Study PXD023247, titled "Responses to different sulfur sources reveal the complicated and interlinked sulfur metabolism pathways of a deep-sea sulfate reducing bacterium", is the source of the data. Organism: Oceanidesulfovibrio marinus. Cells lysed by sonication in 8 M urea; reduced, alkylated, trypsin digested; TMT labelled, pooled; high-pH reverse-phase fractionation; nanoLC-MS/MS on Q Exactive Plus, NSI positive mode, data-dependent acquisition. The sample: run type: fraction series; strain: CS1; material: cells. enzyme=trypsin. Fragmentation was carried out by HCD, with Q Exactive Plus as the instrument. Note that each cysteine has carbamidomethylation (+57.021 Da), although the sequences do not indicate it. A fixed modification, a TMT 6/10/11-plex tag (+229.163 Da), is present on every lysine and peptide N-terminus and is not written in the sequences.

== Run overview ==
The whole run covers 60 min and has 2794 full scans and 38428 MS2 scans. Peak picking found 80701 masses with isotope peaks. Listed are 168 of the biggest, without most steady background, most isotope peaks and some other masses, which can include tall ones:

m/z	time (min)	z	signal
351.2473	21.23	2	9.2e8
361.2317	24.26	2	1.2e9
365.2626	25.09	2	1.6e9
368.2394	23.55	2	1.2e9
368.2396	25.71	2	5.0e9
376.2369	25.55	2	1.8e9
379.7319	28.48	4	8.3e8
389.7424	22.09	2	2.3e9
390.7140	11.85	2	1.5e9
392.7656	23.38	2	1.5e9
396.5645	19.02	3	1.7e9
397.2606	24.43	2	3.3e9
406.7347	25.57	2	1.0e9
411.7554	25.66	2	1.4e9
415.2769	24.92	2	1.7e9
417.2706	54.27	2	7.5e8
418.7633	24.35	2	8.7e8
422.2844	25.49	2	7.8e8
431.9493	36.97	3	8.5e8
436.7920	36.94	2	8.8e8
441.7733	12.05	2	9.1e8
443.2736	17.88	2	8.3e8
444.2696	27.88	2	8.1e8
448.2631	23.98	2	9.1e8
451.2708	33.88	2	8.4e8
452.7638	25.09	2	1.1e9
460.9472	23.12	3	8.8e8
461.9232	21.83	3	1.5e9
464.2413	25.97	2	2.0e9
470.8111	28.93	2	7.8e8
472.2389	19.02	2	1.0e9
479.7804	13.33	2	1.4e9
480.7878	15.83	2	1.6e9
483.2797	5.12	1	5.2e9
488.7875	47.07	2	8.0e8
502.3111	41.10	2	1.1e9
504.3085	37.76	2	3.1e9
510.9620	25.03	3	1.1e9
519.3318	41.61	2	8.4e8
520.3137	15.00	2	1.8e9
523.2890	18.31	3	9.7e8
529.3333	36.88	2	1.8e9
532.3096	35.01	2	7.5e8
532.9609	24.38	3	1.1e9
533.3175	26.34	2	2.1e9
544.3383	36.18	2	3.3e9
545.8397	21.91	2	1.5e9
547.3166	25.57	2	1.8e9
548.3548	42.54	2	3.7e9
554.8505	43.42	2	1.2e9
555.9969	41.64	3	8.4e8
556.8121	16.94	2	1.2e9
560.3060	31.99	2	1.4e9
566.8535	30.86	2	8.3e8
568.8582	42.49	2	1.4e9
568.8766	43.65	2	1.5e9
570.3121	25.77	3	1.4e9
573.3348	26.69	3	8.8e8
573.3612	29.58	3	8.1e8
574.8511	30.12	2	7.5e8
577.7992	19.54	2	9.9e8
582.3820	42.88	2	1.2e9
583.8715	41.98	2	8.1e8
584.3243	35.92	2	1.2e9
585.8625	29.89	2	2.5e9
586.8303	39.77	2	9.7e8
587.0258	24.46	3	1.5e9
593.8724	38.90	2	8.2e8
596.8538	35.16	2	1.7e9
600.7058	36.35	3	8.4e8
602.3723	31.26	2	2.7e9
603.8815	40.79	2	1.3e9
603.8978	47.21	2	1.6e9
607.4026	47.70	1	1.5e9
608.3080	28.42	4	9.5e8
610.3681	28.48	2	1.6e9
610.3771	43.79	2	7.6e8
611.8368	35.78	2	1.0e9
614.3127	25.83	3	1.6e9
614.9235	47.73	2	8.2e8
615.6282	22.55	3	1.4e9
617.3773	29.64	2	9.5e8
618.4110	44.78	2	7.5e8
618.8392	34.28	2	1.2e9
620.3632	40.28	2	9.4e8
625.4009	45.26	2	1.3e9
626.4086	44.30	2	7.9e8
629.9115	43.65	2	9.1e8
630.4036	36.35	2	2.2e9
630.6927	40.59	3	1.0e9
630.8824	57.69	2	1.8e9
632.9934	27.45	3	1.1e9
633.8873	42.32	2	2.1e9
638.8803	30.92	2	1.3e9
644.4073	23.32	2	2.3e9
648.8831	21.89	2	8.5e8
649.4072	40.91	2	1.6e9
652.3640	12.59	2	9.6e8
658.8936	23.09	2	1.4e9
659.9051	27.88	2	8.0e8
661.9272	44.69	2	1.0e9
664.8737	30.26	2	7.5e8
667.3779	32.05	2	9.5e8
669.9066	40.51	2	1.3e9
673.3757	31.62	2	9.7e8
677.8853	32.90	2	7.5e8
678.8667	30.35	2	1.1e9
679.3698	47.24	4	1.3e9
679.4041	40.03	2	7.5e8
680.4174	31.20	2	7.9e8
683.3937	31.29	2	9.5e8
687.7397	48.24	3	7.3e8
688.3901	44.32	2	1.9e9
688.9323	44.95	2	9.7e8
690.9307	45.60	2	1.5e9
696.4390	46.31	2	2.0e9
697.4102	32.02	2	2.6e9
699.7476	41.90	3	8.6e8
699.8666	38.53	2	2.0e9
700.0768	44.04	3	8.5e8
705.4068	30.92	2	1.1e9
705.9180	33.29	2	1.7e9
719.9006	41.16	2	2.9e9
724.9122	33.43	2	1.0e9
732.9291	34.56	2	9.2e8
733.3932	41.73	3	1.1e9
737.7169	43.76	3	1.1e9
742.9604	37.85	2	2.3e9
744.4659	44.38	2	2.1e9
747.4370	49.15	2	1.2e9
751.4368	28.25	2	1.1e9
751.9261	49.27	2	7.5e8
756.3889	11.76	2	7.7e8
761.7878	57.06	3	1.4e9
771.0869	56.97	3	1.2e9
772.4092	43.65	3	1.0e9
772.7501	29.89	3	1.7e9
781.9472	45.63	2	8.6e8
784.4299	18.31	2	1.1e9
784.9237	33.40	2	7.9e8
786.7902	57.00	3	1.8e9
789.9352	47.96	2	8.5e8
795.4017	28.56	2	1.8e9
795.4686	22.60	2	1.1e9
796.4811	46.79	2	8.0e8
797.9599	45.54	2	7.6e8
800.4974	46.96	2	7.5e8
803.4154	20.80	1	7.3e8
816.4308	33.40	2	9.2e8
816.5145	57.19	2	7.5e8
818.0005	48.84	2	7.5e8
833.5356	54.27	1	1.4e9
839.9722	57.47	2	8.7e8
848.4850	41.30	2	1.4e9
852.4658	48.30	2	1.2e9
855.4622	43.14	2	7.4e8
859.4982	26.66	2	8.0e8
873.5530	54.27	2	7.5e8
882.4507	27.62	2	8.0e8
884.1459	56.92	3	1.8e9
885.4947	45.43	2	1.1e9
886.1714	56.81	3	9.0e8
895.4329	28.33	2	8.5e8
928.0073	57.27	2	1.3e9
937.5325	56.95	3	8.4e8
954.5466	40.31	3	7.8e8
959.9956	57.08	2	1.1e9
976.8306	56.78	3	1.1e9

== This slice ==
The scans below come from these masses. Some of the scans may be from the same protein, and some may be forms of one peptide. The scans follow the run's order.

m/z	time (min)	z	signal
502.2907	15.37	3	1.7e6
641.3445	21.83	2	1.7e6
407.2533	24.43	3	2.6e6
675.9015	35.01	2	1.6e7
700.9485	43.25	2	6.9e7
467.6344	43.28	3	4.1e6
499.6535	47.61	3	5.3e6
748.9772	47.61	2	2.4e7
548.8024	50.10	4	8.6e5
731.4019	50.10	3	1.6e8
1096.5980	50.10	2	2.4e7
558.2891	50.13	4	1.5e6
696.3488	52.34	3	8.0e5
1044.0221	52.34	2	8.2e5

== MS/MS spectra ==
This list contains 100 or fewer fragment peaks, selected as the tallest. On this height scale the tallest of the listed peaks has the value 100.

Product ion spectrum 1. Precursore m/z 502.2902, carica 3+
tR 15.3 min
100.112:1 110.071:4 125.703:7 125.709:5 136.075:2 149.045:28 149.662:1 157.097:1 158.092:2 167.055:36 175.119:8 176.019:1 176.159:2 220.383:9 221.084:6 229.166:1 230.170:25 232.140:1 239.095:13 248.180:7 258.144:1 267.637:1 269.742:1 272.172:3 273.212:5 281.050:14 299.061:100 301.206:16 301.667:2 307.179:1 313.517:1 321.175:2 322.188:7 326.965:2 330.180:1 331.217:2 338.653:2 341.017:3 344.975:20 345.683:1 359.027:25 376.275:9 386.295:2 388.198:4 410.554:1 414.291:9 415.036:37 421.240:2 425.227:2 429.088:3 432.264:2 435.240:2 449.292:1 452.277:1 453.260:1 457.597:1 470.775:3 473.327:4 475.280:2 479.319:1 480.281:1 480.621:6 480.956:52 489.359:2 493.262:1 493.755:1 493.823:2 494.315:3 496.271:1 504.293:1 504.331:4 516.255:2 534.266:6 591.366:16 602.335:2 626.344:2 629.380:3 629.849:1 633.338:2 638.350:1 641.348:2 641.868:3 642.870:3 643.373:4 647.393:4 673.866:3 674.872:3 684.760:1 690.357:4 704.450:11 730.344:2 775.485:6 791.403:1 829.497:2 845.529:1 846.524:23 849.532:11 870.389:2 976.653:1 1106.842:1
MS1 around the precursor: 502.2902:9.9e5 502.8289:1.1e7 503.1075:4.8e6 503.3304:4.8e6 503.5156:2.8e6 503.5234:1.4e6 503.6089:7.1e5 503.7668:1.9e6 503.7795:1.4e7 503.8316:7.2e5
Proposed sequence: no reliable match

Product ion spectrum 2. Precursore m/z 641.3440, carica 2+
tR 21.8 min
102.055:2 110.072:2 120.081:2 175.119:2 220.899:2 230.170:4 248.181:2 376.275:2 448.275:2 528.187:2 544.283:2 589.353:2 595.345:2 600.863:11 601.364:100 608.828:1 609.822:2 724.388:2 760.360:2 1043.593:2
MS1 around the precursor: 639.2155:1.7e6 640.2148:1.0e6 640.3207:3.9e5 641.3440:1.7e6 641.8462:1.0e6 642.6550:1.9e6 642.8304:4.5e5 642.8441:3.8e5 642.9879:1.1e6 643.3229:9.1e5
Proposed sequence: unidentified

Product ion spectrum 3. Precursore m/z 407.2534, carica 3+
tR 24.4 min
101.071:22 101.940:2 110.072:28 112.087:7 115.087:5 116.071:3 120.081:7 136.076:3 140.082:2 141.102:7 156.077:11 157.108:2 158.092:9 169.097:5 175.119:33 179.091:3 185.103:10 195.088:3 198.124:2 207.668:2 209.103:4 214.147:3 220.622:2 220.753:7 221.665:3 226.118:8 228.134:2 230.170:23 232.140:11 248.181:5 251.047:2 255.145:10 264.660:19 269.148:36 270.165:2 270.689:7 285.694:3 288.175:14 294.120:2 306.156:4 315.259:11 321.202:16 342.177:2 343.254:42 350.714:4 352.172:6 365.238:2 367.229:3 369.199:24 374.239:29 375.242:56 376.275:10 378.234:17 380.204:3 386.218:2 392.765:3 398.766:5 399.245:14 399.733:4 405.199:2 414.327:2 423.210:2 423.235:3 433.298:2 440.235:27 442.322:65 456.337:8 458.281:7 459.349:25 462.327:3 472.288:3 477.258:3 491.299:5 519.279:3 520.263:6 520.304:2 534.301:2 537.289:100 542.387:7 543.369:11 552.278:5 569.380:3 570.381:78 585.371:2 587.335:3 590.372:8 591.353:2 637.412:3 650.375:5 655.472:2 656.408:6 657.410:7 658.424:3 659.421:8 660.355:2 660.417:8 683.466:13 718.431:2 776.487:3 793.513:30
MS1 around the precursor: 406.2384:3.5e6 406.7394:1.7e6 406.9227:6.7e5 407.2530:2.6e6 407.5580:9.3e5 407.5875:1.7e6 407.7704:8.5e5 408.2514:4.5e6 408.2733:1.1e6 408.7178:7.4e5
Proposed sequence: IVQLPAHGR 99%
Protein: diguanylate cyclase (E8L03_03995, A0ABX6NC15)
Assigned peaks:
101.071,imm. Q
110.072,imm. H
112.087,imm. R-NH3
141.102,internal PA-CO
157.108,y1-H2O
158.092,y1-NH3
169.097,internal PA
175.119,y1
185.103,y3++
195.088,internal HG
209.103,internal AH
220.622,y4++
228.134,internal VQ
230.170,cleaved tag
232.140,y2
269.148,y5++
306.156,internal PAH
315.259,a1
343.254,b1
352.172,y3-NH3
369.199,y3
414.327,a2
423.210,y4-NH3
440.235,y4
442.322,b2
520.263,y5-NH3
537.289,y5
542.387,a3
570.381,b3
650.375,y6
655.472,a4
683.466,b4

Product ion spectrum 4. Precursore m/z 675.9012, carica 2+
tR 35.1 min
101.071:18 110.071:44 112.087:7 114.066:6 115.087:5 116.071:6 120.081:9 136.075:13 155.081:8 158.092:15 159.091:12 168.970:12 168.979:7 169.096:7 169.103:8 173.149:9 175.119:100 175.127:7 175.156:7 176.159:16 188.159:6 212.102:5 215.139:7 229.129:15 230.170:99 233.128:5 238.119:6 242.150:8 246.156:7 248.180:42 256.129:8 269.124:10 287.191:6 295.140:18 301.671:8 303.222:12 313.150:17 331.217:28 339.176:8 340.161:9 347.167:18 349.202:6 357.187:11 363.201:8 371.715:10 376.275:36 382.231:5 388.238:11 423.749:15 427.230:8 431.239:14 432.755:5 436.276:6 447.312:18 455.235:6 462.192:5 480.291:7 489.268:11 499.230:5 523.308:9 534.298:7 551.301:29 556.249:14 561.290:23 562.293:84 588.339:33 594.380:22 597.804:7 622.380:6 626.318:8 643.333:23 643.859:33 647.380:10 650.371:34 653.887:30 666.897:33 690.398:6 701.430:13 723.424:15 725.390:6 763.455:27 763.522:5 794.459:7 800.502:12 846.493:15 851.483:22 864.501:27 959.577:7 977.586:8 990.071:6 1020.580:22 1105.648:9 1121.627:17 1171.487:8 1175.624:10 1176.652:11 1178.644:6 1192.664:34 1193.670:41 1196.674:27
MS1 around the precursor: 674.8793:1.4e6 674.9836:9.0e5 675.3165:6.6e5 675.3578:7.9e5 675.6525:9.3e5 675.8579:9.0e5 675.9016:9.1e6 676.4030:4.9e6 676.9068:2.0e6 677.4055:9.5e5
Proposed sequence: TGYVLTLQAR 99%
Protein: Probable glycine dehydrogenase (decarboxylating) subunit 1 (gcvPA, A0A6P1ZF21)
Assigned peaks:
101.071,imm. Q
112.087,imm. R-NH3
136.075,imm. Y
158.092,y1-NH3
175.119,y1
229.129,y2-NH3
230.170,cleaved tag
246.156,y2
303.222,a1
331.217,b1
357.187,y3-NH3
388.238,b2
523.308,a3
551.301,b3
588.339,y5
650.371,b4
666.897,precursor-H2O++
701.430,y6
763.455,b5
800.502,y7
846.493,b6-H2O
864.501,b6
959.577,b7-H2O
977.586,b7
1020.580,y9
1105.648,b8

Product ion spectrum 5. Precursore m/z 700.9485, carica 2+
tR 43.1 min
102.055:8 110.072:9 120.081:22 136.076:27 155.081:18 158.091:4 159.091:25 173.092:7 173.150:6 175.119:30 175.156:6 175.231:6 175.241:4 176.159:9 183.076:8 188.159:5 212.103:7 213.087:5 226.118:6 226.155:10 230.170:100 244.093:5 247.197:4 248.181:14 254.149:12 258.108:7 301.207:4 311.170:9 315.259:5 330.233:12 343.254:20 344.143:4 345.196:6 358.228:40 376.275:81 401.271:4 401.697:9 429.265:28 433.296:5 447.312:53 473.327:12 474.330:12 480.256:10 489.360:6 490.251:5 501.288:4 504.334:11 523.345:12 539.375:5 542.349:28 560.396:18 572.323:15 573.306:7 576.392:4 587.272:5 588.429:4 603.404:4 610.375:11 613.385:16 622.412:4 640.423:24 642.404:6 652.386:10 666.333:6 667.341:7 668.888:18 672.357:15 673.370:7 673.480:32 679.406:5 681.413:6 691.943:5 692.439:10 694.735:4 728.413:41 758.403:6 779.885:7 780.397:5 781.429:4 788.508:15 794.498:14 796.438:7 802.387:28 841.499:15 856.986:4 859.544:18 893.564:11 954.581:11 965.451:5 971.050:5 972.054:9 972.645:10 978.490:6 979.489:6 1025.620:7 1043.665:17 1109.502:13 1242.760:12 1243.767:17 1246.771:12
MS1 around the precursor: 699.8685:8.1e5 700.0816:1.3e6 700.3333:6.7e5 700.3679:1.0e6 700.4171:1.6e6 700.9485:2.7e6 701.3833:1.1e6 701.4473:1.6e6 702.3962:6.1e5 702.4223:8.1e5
Proposed sequence: QALADIIAK 99%
Protein: 2,3-bisphosphoglycerate-independent phosphoglycerate mutase (gpmI, A0ABX6NBA1)
Assigned peaks:
230.170,cleaved tag
330.233,a1
358.228,b1
376.275,y1
401.271,a2
429.265,b2
447.312,y2
542.349,b3
560.396,y3
613.385,b4
673.480,y4
691.943,precursor-H2O++
692.439,precursor-NH3++
728.413,b5
788.508,y5
841.499,b6
859.544,y6
954.581,b7
1025.620,b8
1043.665,y8

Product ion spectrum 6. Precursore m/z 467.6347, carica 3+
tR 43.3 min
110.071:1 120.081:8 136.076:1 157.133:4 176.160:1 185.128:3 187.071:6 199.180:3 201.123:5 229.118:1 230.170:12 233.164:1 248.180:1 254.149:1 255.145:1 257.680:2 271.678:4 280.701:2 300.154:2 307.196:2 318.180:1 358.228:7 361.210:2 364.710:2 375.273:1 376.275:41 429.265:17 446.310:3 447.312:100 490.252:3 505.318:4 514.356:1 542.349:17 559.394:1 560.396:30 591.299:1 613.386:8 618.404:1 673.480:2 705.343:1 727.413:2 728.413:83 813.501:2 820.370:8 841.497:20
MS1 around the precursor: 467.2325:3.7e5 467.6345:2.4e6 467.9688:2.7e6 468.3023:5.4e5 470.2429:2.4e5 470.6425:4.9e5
Same neutral mass as scan 5, at another charge and at about the same time. Shared peaks include scan 5's b3, b4, b5, b6, y1, y2, y3 and y4.
Proposed sequence: QALADIIAK 99%
Protein: 2,3-bisphosphoglycerate-independent phosphoglycerate mutase (gpmI, A0ABX6NBA1)
Assigned peaks:
157.133,internal AL-CO
185.128,internal AL
187.071,internal AD
201.123,internal DI-CO
229.118,internal DI
230.170,cleaved tag
280.701,y3++
300.154,internal LAD
358.228,b1
376.275,y1
429.265,b2
447.312,y2
514.356,a3
542.349,b3
560.396,y3
613.386,b4
673.480,y4
728.413,b5
813.501,a6
841.497,b6

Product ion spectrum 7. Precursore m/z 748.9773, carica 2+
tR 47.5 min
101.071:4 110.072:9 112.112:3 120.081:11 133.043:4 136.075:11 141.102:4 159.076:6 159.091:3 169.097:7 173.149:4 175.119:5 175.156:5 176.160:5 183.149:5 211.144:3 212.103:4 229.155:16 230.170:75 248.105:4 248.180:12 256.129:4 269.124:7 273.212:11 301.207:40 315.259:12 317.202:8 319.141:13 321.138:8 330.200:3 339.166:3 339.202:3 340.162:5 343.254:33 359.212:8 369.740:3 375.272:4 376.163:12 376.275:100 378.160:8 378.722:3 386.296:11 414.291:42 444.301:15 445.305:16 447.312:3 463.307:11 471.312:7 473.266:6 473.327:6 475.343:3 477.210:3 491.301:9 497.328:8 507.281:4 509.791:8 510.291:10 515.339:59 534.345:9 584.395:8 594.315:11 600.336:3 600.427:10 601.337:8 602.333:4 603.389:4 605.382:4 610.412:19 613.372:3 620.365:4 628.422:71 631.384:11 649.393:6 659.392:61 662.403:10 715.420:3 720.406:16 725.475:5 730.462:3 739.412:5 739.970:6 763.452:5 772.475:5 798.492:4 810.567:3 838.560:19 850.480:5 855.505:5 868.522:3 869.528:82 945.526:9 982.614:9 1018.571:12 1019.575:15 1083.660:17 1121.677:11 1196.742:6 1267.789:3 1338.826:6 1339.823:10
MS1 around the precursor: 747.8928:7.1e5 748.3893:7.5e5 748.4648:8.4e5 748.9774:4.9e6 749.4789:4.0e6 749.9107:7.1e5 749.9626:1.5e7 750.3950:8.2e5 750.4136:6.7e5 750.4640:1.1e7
Proposed sequence: AITLPLPADK 99%
Protein: Probable glycine dehydrogenase (decarboxylating) subunit 1 (gcvPA, A0A6P1ZF21)
Assigned peaks:
141.102,internal PA-CO
169.097,internal PA
183.149,internal LP-CO
211.144,internal LP
230.170,cleaved tag
273.212,a1
301.207,b1
376.275,y1
386.296,a2
414.291,b2
491.301,y2
497.328,b3-H2O
515.339,b3
600.427,a4
610.412,b4-H2O
628.422,b4
659.392,y4
725.475,b5
739.970,precursor-H2O++
772.475,y5
810.567,a6
838.560,b6
869.528,y6
982.614,y7
1083.660,y8
1121.677,b9
1196.742,y9

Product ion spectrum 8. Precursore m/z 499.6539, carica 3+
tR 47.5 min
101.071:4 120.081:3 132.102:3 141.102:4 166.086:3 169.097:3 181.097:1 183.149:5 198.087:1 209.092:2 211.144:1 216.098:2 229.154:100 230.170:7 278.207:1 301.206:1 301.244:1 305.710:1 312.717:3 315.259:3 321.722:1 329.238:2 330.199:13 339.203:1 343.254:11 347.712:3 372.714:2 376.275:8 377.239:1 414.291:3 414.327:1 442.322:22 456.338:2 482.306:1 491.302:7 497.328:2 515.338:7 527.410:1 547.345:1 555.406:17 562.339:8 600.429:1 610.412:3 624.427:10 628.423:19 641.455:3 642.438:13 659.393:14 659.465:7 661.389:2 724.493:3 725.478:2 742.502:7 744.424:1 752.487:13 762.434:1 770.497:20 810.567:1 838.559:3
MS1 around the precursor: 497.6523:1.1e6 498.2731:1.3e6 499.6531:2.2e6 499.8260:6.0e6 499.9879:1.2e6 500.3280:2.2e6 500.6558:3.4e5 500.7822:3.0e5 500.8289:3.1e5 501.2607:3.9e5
The same neutral mass as scan 7, at another charge and at about the same time. Shared peaks include that scan's b2, b3, b4, b5, b6, y1, y2 and y4.
Proposed sequence: AITLPLPADK 99%
Protein: Probable glycine dehydrogenase (decarboxylating) subunit 1 (gcvPA, A0A6P1ZF21)
Assigned peaks:
230.170,cleaved tag
301.206,b1
330.199,y4++
376.275,y1
414.291,b2
491.302,y2
497.328,b3-H2O
515.338,b3
562.339,y3
600.429,a4
610.412,b4-H2O
628.423,b4
659.393,y4
725.478,b5
810.567,a6
838.559,b6

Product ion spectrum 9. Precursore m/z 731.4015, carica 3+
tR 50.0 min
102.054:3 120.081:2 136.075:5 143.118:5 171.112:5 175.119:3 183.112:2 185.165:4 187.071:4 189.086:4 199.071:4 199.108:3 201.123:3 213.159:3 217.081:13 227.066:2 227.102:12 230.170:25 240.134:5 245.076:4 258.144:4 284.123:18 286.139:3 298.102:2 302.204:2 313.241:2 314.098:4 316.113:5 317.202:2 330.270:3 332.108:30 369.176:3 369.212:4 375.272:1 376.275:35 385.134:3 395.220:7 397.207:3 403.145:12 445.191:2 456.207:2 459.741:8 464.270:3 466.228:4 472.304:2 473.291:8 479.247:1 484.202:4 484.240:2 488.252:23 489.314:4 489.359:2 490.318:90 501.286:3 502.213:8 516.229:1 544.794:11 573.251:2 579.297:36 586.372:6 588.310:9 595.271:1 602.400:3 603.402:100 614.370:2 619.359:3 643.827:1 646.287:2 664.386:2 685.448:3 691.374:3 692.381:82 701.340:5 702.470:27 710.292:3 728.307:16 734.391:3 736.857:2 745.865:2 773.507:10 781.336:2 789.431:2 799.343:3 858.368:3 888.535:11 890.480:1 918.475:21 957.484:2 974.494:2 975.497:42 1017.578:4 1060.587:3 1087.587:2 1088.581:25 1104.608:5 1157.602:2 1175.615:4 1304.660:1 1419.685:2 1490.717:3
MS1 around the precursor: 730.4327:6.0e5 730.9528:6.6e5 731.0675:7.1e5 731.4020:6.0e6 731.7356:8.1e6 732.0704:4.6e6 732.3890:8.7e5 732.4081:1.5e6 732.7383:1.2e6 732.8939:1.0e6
Proposed sequence: SFDLPEGLSEDAVLNK 99%
Protein: Probable glycine dehydrogenase (decarboxylating) subunit 1 (gcvPA, A0A6P1ZF21)
Assigned peaks:
102.054,imm. E
120.081,imm. F
143.118,internal GL-CO
171.112,internal GL
183.112,internal LS-H2O
185.165,internal VL-CO
187.071,internal EG
189.086,internal SE-CO
199.071,internal SE-H2O
199.108,internal PE-CO
201.123,internal LS
213.159,internal VL
217.081,internal SE
227.066,internal ED-H2O
227.102,internal PE
230.170,cleaved tag
240.134,internal GLS-H2O
245.076,internal ED
258.144,internal GLS
284.123,internal PEG
286.139,internal DAV
298.102,internal EDA-H2O
302.204,y3++
314.098,internal SED-H2O
316.113,internal EDA
317.202,b1
332.108,internal SED
376.275,y1
397.207,internal LPEG
403.145,internal SEDA
445.191,internal LSED
464.270,b2
472.304,y2-H2O
473.291,y2-NH3
484.240,internal PEGLS
490.318,y2
579.297,b3
586.372,y3-NH3
603.402,y3
664.386,a4
685.448,y4-NH3
692.381,b4
702.470,y4
773.507,y5
789.431,b5
888.535,y6
890.480,a6
918.475,b6
957.484,b7-H2O
975.497,b7
1017.578,y7
1060.587,a8
1087.587,y8-NH3
1088.581,b8
1104.608,y8
1157.602,b9-H2O
1175.615,b9
1304.660,b10
1419.685,b11
1490.717,b12

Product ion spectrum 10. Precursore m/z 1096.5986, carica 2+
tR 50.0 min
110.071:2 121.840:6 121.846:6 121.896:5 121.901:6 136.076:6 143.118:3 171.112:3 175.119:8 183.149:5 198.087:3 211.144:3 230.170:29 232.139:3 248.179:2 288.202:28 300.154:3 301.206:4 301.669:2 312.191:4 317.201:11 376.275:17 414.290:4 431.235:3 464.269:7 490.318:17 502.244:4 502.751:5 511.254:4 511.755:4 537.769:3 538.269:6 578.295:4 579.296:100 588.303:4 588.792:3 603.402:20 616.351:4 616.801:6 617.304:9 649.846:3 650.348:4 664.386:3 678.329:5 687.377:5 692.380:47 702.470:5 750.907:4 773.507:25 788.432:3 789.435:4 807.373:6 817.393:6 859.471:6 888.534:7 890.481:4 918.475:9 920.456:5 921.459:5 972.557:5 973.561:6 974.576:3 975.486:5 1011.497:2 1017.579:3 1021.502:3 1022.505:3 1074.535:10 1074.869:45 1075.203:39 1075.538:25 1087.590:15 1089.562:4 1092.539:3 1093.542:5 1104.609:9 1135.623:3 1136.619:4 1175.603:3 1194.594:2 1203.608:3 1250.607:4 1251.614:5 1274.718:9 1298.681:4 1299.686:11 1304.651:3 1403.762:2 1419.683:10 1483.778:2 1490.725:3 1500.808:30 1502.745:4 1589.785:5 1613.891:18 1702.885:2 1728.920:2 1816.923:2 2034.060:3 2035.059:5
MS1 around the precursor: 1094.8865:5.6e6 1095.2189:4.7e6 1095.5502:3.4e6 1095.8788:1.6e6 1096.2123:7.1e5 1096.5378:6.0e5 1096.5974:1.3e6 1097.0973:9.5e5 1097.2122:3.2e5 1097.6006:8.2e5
Same neutral mass as scan 9, in a different charge state and at about the same time. Shared peaks include that scan's y1, y2, y3, y4, y5, y6, y7 and y8.
Proposed sequence: SFDLPEGLSEDAVLNK 99%
Protein: Probable glycine dehydrogenase (decarboxylating) subunit 1 (gcvPA, A0A6P1ZF21)
Assigned peaks:
143.118,internal GL-CO
171.112,internal GL
183.149,internal LP-CO
211.144,internal LP
230.170,cleaved tag
300.154,internal EGL
317.201,b1
376.275,y1
464.269,b2
490.318,y2
579.296,b3
603.402,y3
664.386,a4
692.380,b4
702.470,y4
750.907,y12++
773.507,y5
789.435,b5
888.534,y6
890.481,a6
918.475,b6
1017.579,y7
1087.590,precursor-H2O++
1104.609,y8
1175.603,b9
1274.718,y10
1304.651,b10
1403.762,y11
1419.683,b11
1483.778,y12-NH3
1490.725,b12
1500.808,y12
1589.785,b13
1613.891,y13
1702.885,b14
1728.920,y14
1816.923,b15

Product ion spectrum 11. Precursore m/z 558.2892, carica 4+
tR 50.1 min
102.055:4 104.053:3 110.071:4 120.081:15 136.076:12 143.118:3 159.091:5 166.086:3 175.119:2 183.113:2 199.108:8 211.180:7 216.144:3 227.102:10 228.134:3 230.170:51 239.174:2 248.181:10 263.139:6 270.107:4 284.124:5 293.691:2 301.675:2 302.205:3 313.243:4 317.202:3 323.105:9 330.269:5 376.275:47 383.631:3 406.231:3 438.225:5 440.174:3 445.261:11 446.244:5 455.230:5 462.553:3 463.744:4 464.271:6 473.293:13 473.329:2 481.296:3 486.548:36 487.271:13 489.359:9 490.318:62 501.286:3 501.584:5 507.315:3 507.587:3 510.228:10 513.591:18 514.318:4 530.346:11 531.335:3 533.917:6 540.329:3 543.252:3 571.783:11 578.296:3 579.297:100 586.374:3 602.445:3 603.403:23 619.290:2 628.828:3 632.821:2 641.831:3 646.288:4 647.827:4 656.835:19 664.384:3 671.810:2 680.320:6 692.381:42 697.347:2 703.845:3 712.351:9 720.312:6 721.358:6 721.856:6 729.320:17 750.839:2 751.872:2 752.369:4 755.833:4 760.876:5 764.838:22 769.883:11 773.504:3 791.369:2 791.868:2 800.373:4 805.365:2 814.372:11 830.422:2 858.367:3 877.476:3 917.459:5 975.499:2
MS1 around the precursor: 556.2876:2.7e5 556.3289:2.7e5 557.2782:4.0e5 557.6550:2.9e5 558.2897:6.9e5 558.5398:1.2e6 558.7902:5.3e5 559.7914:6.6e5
Against scan 9, the neutral mass is about 37.95 Da heavier. Recurring here: that scan's b3, b4, b7, y1, y2, y3, y3++ and y5.
Proposed sequence: SFDLPEGLSEDAVLNK plus a calcium ion in place of two protons (+37.947 Da), site not determined 90%
Protein: Probable glycine dehydrogenase (decarboxylating) subunit 1 (gcvPA, A0A6P1ZF21)
Assigned peaks:
102.055,imm. E
120.081,imm. F
199.108,internal PE-CO
227.102,internal PE
228.134,internal LN
230.170,cleaved tag
284.124,internal PEG
293.691,y3-NH3++
302.205,y3++
317.202,b1
376.275,y1
455.230,y6-NH3++
463.744,y6++
464.271,b2
473.293,y2-NH3
490.318,y2
571.783,y8++
579.297,b3
586.374,y3-NH3
603.403,y3
647.827,y10-H2O++
656.835,y10++
664.384,a4
692.381,b4
712.351,y11-H2O++
721.358,y11++
721.856,y11++ M+1
760.876,y12-H2O++
769.883,y12++
773.504,y5
975.499,b7

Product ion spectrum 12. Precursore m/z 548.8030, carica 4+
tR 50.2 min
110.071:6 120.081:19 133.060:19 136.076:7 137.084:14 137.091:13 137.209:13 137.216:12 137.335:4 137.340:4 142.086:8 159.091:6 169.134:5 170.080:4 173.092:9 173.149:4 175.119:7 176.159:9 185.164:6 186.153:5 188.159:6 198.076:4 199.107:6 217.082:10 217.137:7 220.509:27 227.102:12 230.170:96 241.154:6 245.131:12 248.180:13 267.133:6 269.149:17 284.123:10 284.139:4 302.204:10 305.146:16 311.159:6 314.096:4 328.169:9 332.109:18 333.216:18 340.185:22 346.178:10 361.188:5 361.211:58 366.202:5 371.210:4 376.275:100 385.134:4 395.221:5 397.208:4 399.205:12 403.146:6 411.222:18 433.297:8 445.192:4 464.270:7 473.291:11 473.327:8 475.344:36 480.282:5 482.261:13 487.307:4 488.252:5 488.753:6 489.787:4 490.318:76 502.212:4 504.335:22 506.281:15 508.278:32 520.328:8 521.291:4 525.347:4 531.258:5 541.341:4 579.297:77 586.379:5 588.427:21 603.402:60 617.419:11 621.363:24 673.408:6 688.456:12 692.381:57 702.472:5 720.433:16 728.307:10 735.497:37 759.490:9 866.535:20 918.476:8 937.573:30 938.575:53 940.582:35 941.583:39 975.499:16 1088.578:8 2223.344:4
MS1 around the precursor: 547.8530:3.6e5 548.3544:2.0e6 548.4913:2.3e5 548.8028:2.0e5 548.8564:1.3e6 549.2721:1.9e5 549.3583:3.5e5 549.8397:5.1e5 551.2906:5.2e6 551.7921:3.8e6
The same neutral mass as scan 9, in a different charge state and at about the same time. The peaks in common include that scan's b6, b7, b8, y1, y2, y3, y3++ and y4.
Proposed sequence: SFDLPEGLSEDAVLNK 99%
Protein: Probable glycine dehydrogenase (decarboxylating) subunit 1 (gcvPA, A0A6P1ZF21)
Assigned peaks:
120.081,imm. F
230.170,cleaved tag
284.123,internal PEG
302.204,y3++
314.096,internal SED-H2O
332.109,internal SED
340.185,internal LPE
376.275,y1
397.208,internal LPEG
403.146,internal SEDA
445.192,internal LSED
464.270,b2
473.291,y2-NH3
490.318,y2
579.297,b3
586.379,y3-NH3
603.402,y3
692.381,b4
702.472,y4
918.476,b6
975.499,b7
1088.578,b8

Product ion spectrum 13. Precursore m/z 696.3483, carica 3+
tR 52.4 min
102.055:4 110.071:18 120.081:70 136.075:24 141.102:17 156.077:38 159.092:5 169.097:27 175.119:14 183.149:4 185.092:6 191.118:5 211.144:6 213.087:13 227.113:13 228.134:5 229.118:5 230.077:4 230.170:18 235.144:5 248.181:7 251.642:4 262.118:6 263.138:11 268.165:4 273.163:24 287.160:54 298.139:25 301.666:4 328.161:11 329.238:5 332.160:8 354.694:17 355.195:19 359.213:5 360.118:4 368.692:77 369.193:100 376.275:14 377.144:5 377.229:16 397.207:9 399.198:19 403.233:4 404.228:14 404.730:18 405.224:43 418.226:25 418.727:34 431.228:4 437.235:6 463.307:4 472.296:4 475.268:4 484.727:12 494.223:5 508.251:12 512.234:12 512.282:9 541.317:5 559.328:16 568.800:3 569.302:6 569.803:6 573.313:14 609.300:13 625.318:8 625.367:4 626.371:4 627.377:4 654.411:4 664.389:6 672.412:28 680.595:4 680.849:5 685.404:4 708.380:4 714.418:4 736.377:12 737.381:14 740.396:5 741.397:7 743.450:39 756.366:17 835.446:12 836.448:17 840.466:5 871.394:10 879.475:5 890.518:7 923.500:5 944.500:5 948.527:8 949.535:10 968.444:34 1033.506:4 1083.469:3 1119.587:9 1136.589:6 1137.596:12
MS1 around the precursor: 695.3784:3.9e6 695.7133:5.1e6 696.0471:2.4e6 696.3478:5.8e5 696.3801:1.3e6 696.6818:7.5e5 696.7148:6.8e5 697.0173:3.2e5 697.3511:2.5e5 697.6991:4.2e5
Proposed sequence: ELSLAFNDPDFTGFER 99%
Protein: 2,3-bisphosphoglycerate-independent phosphoglycerate mutase (gpmI, A0ABX6NBA1)
Assigned peaks:
102.055,imm. E
120.081,imm. F
175.119,y1
230.170,cleaved tag
359.213,b1
377.144,internal FND
472.296,b2
484.727,y8++
508.251,y4
541.317,b3-H2O
559.328,b3
609.300,y5
672.412,b4
743.450,b5
756.366,y6
871.394,y7
890.518,b6
968.444,y8
1083.469,y9
1119.587,b8

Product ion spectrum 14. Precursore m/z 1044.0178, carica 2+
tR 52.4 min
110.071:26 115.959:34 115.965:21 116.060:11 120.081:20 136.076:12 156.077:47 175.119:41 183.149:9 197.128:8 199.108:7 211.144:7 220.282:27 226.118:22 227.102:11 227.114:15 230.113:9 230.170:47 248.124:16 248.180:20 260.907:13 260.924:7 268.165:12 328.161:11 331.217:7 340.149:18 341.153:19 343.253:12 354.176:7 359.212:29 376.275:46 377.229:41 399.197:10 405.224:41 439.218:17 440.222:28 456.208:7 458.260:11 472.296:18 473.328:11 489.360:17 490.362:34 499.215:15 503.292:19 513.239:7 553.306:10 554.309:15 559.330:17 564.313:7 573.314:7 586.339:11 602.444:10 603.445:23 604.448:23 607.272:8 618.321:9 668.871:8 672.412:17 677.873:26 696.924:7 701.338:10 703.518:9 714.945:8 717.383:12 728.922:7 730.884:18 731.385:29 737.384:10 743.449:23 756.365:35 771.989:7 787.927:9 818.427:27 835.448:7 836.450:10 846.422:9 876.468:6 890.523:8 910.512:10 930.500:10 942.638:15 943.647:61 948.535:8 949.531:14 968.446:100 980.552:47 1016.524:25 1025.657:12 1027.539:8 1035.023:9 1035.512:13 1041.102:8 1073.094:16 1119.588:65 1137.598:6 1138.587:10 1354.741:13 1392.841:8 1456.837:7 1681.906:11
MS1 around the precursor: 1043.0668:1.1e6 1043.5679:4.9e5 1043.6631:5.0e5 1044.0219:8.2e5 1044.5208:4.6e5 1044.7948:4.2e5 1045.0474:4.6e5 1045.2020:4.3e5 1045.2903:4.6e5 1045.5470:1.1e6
Same neutral mass as scan 13, in a different charge state and at about the same time. Recurring here: scan 13's b3, b4, b5, b6, b8, y1, y6 and y8.
Proposed sequence: ELSLAFNDPDFTGFER 99%
Protein: 2,3-bisphosphoglycerate-independent phosphoglycerate mutase (gpmI, A0ABX6NBA1)
Assigned peaks:
120.081,imm. F
175.119,y1
230.170,cleaved tag
331.217,a1
359.212,b1
472.296,b2
559.330,b3
672.412,b4
743.449,b5
756.365,y6
890.523,b6
968.446,y8
1035.512,precursor-NH3++
1119.588,b8

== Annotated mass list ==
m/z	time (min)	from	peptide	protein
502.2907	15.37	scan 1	unlabelled	-
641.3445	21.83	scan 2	unlabelled	-
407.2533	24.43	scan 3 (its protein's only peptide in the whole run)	IVQLPAHGR	diguanylate cyclase (A0ABX6NC15) (rests on one peptide)
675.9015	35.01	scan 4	TGYVLTLQAR	gcvPA
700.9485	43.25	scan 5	QALADIIAK	gpmI
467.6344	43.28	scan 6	QALADIIAK	gpmI
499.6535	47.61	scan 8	AITLPLPADK	gcvPA
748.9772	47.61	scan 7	AITLPLPADK	gcvPA
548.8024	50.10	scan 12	SFDLPEGLSEDAVLNK	gcvPA
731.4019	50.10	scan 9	SFDLPEGLSEDAVLNK	gcvPA
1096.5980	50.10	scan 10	SFDLPEGLSEDAVLNK	gcvPA
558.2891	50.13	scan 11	SFDLPEGLSEDAVLNK with a calcium ion in place of two protons (+37.947 Da); the site is not settled	gcvPA
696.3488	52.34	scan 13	ELSLAFNDPDFTGFER	gpmI
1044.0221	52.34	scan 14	ELSLAFNDPDFTGFER	gpmI

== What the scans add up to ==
- Scans 4, 7, 8, 9, 10, 11 and 12: 3 peptides of Probable glycine dehydrogenase (decarboxylating) subunit 1 (gcvPA, A0A6P1ZF21). These scans cover residues 38-53, 301-310 and 383-392 of its 443 residues.
- Scans 5, 6, 13 and 14: 2 peptides of 2,3-bisphosphoglycerate-independent phosphoglycerate mutase (gpmI, A0ABX6NBA1). These scans cover residues 98-106 and 269-284 of its 522 residues.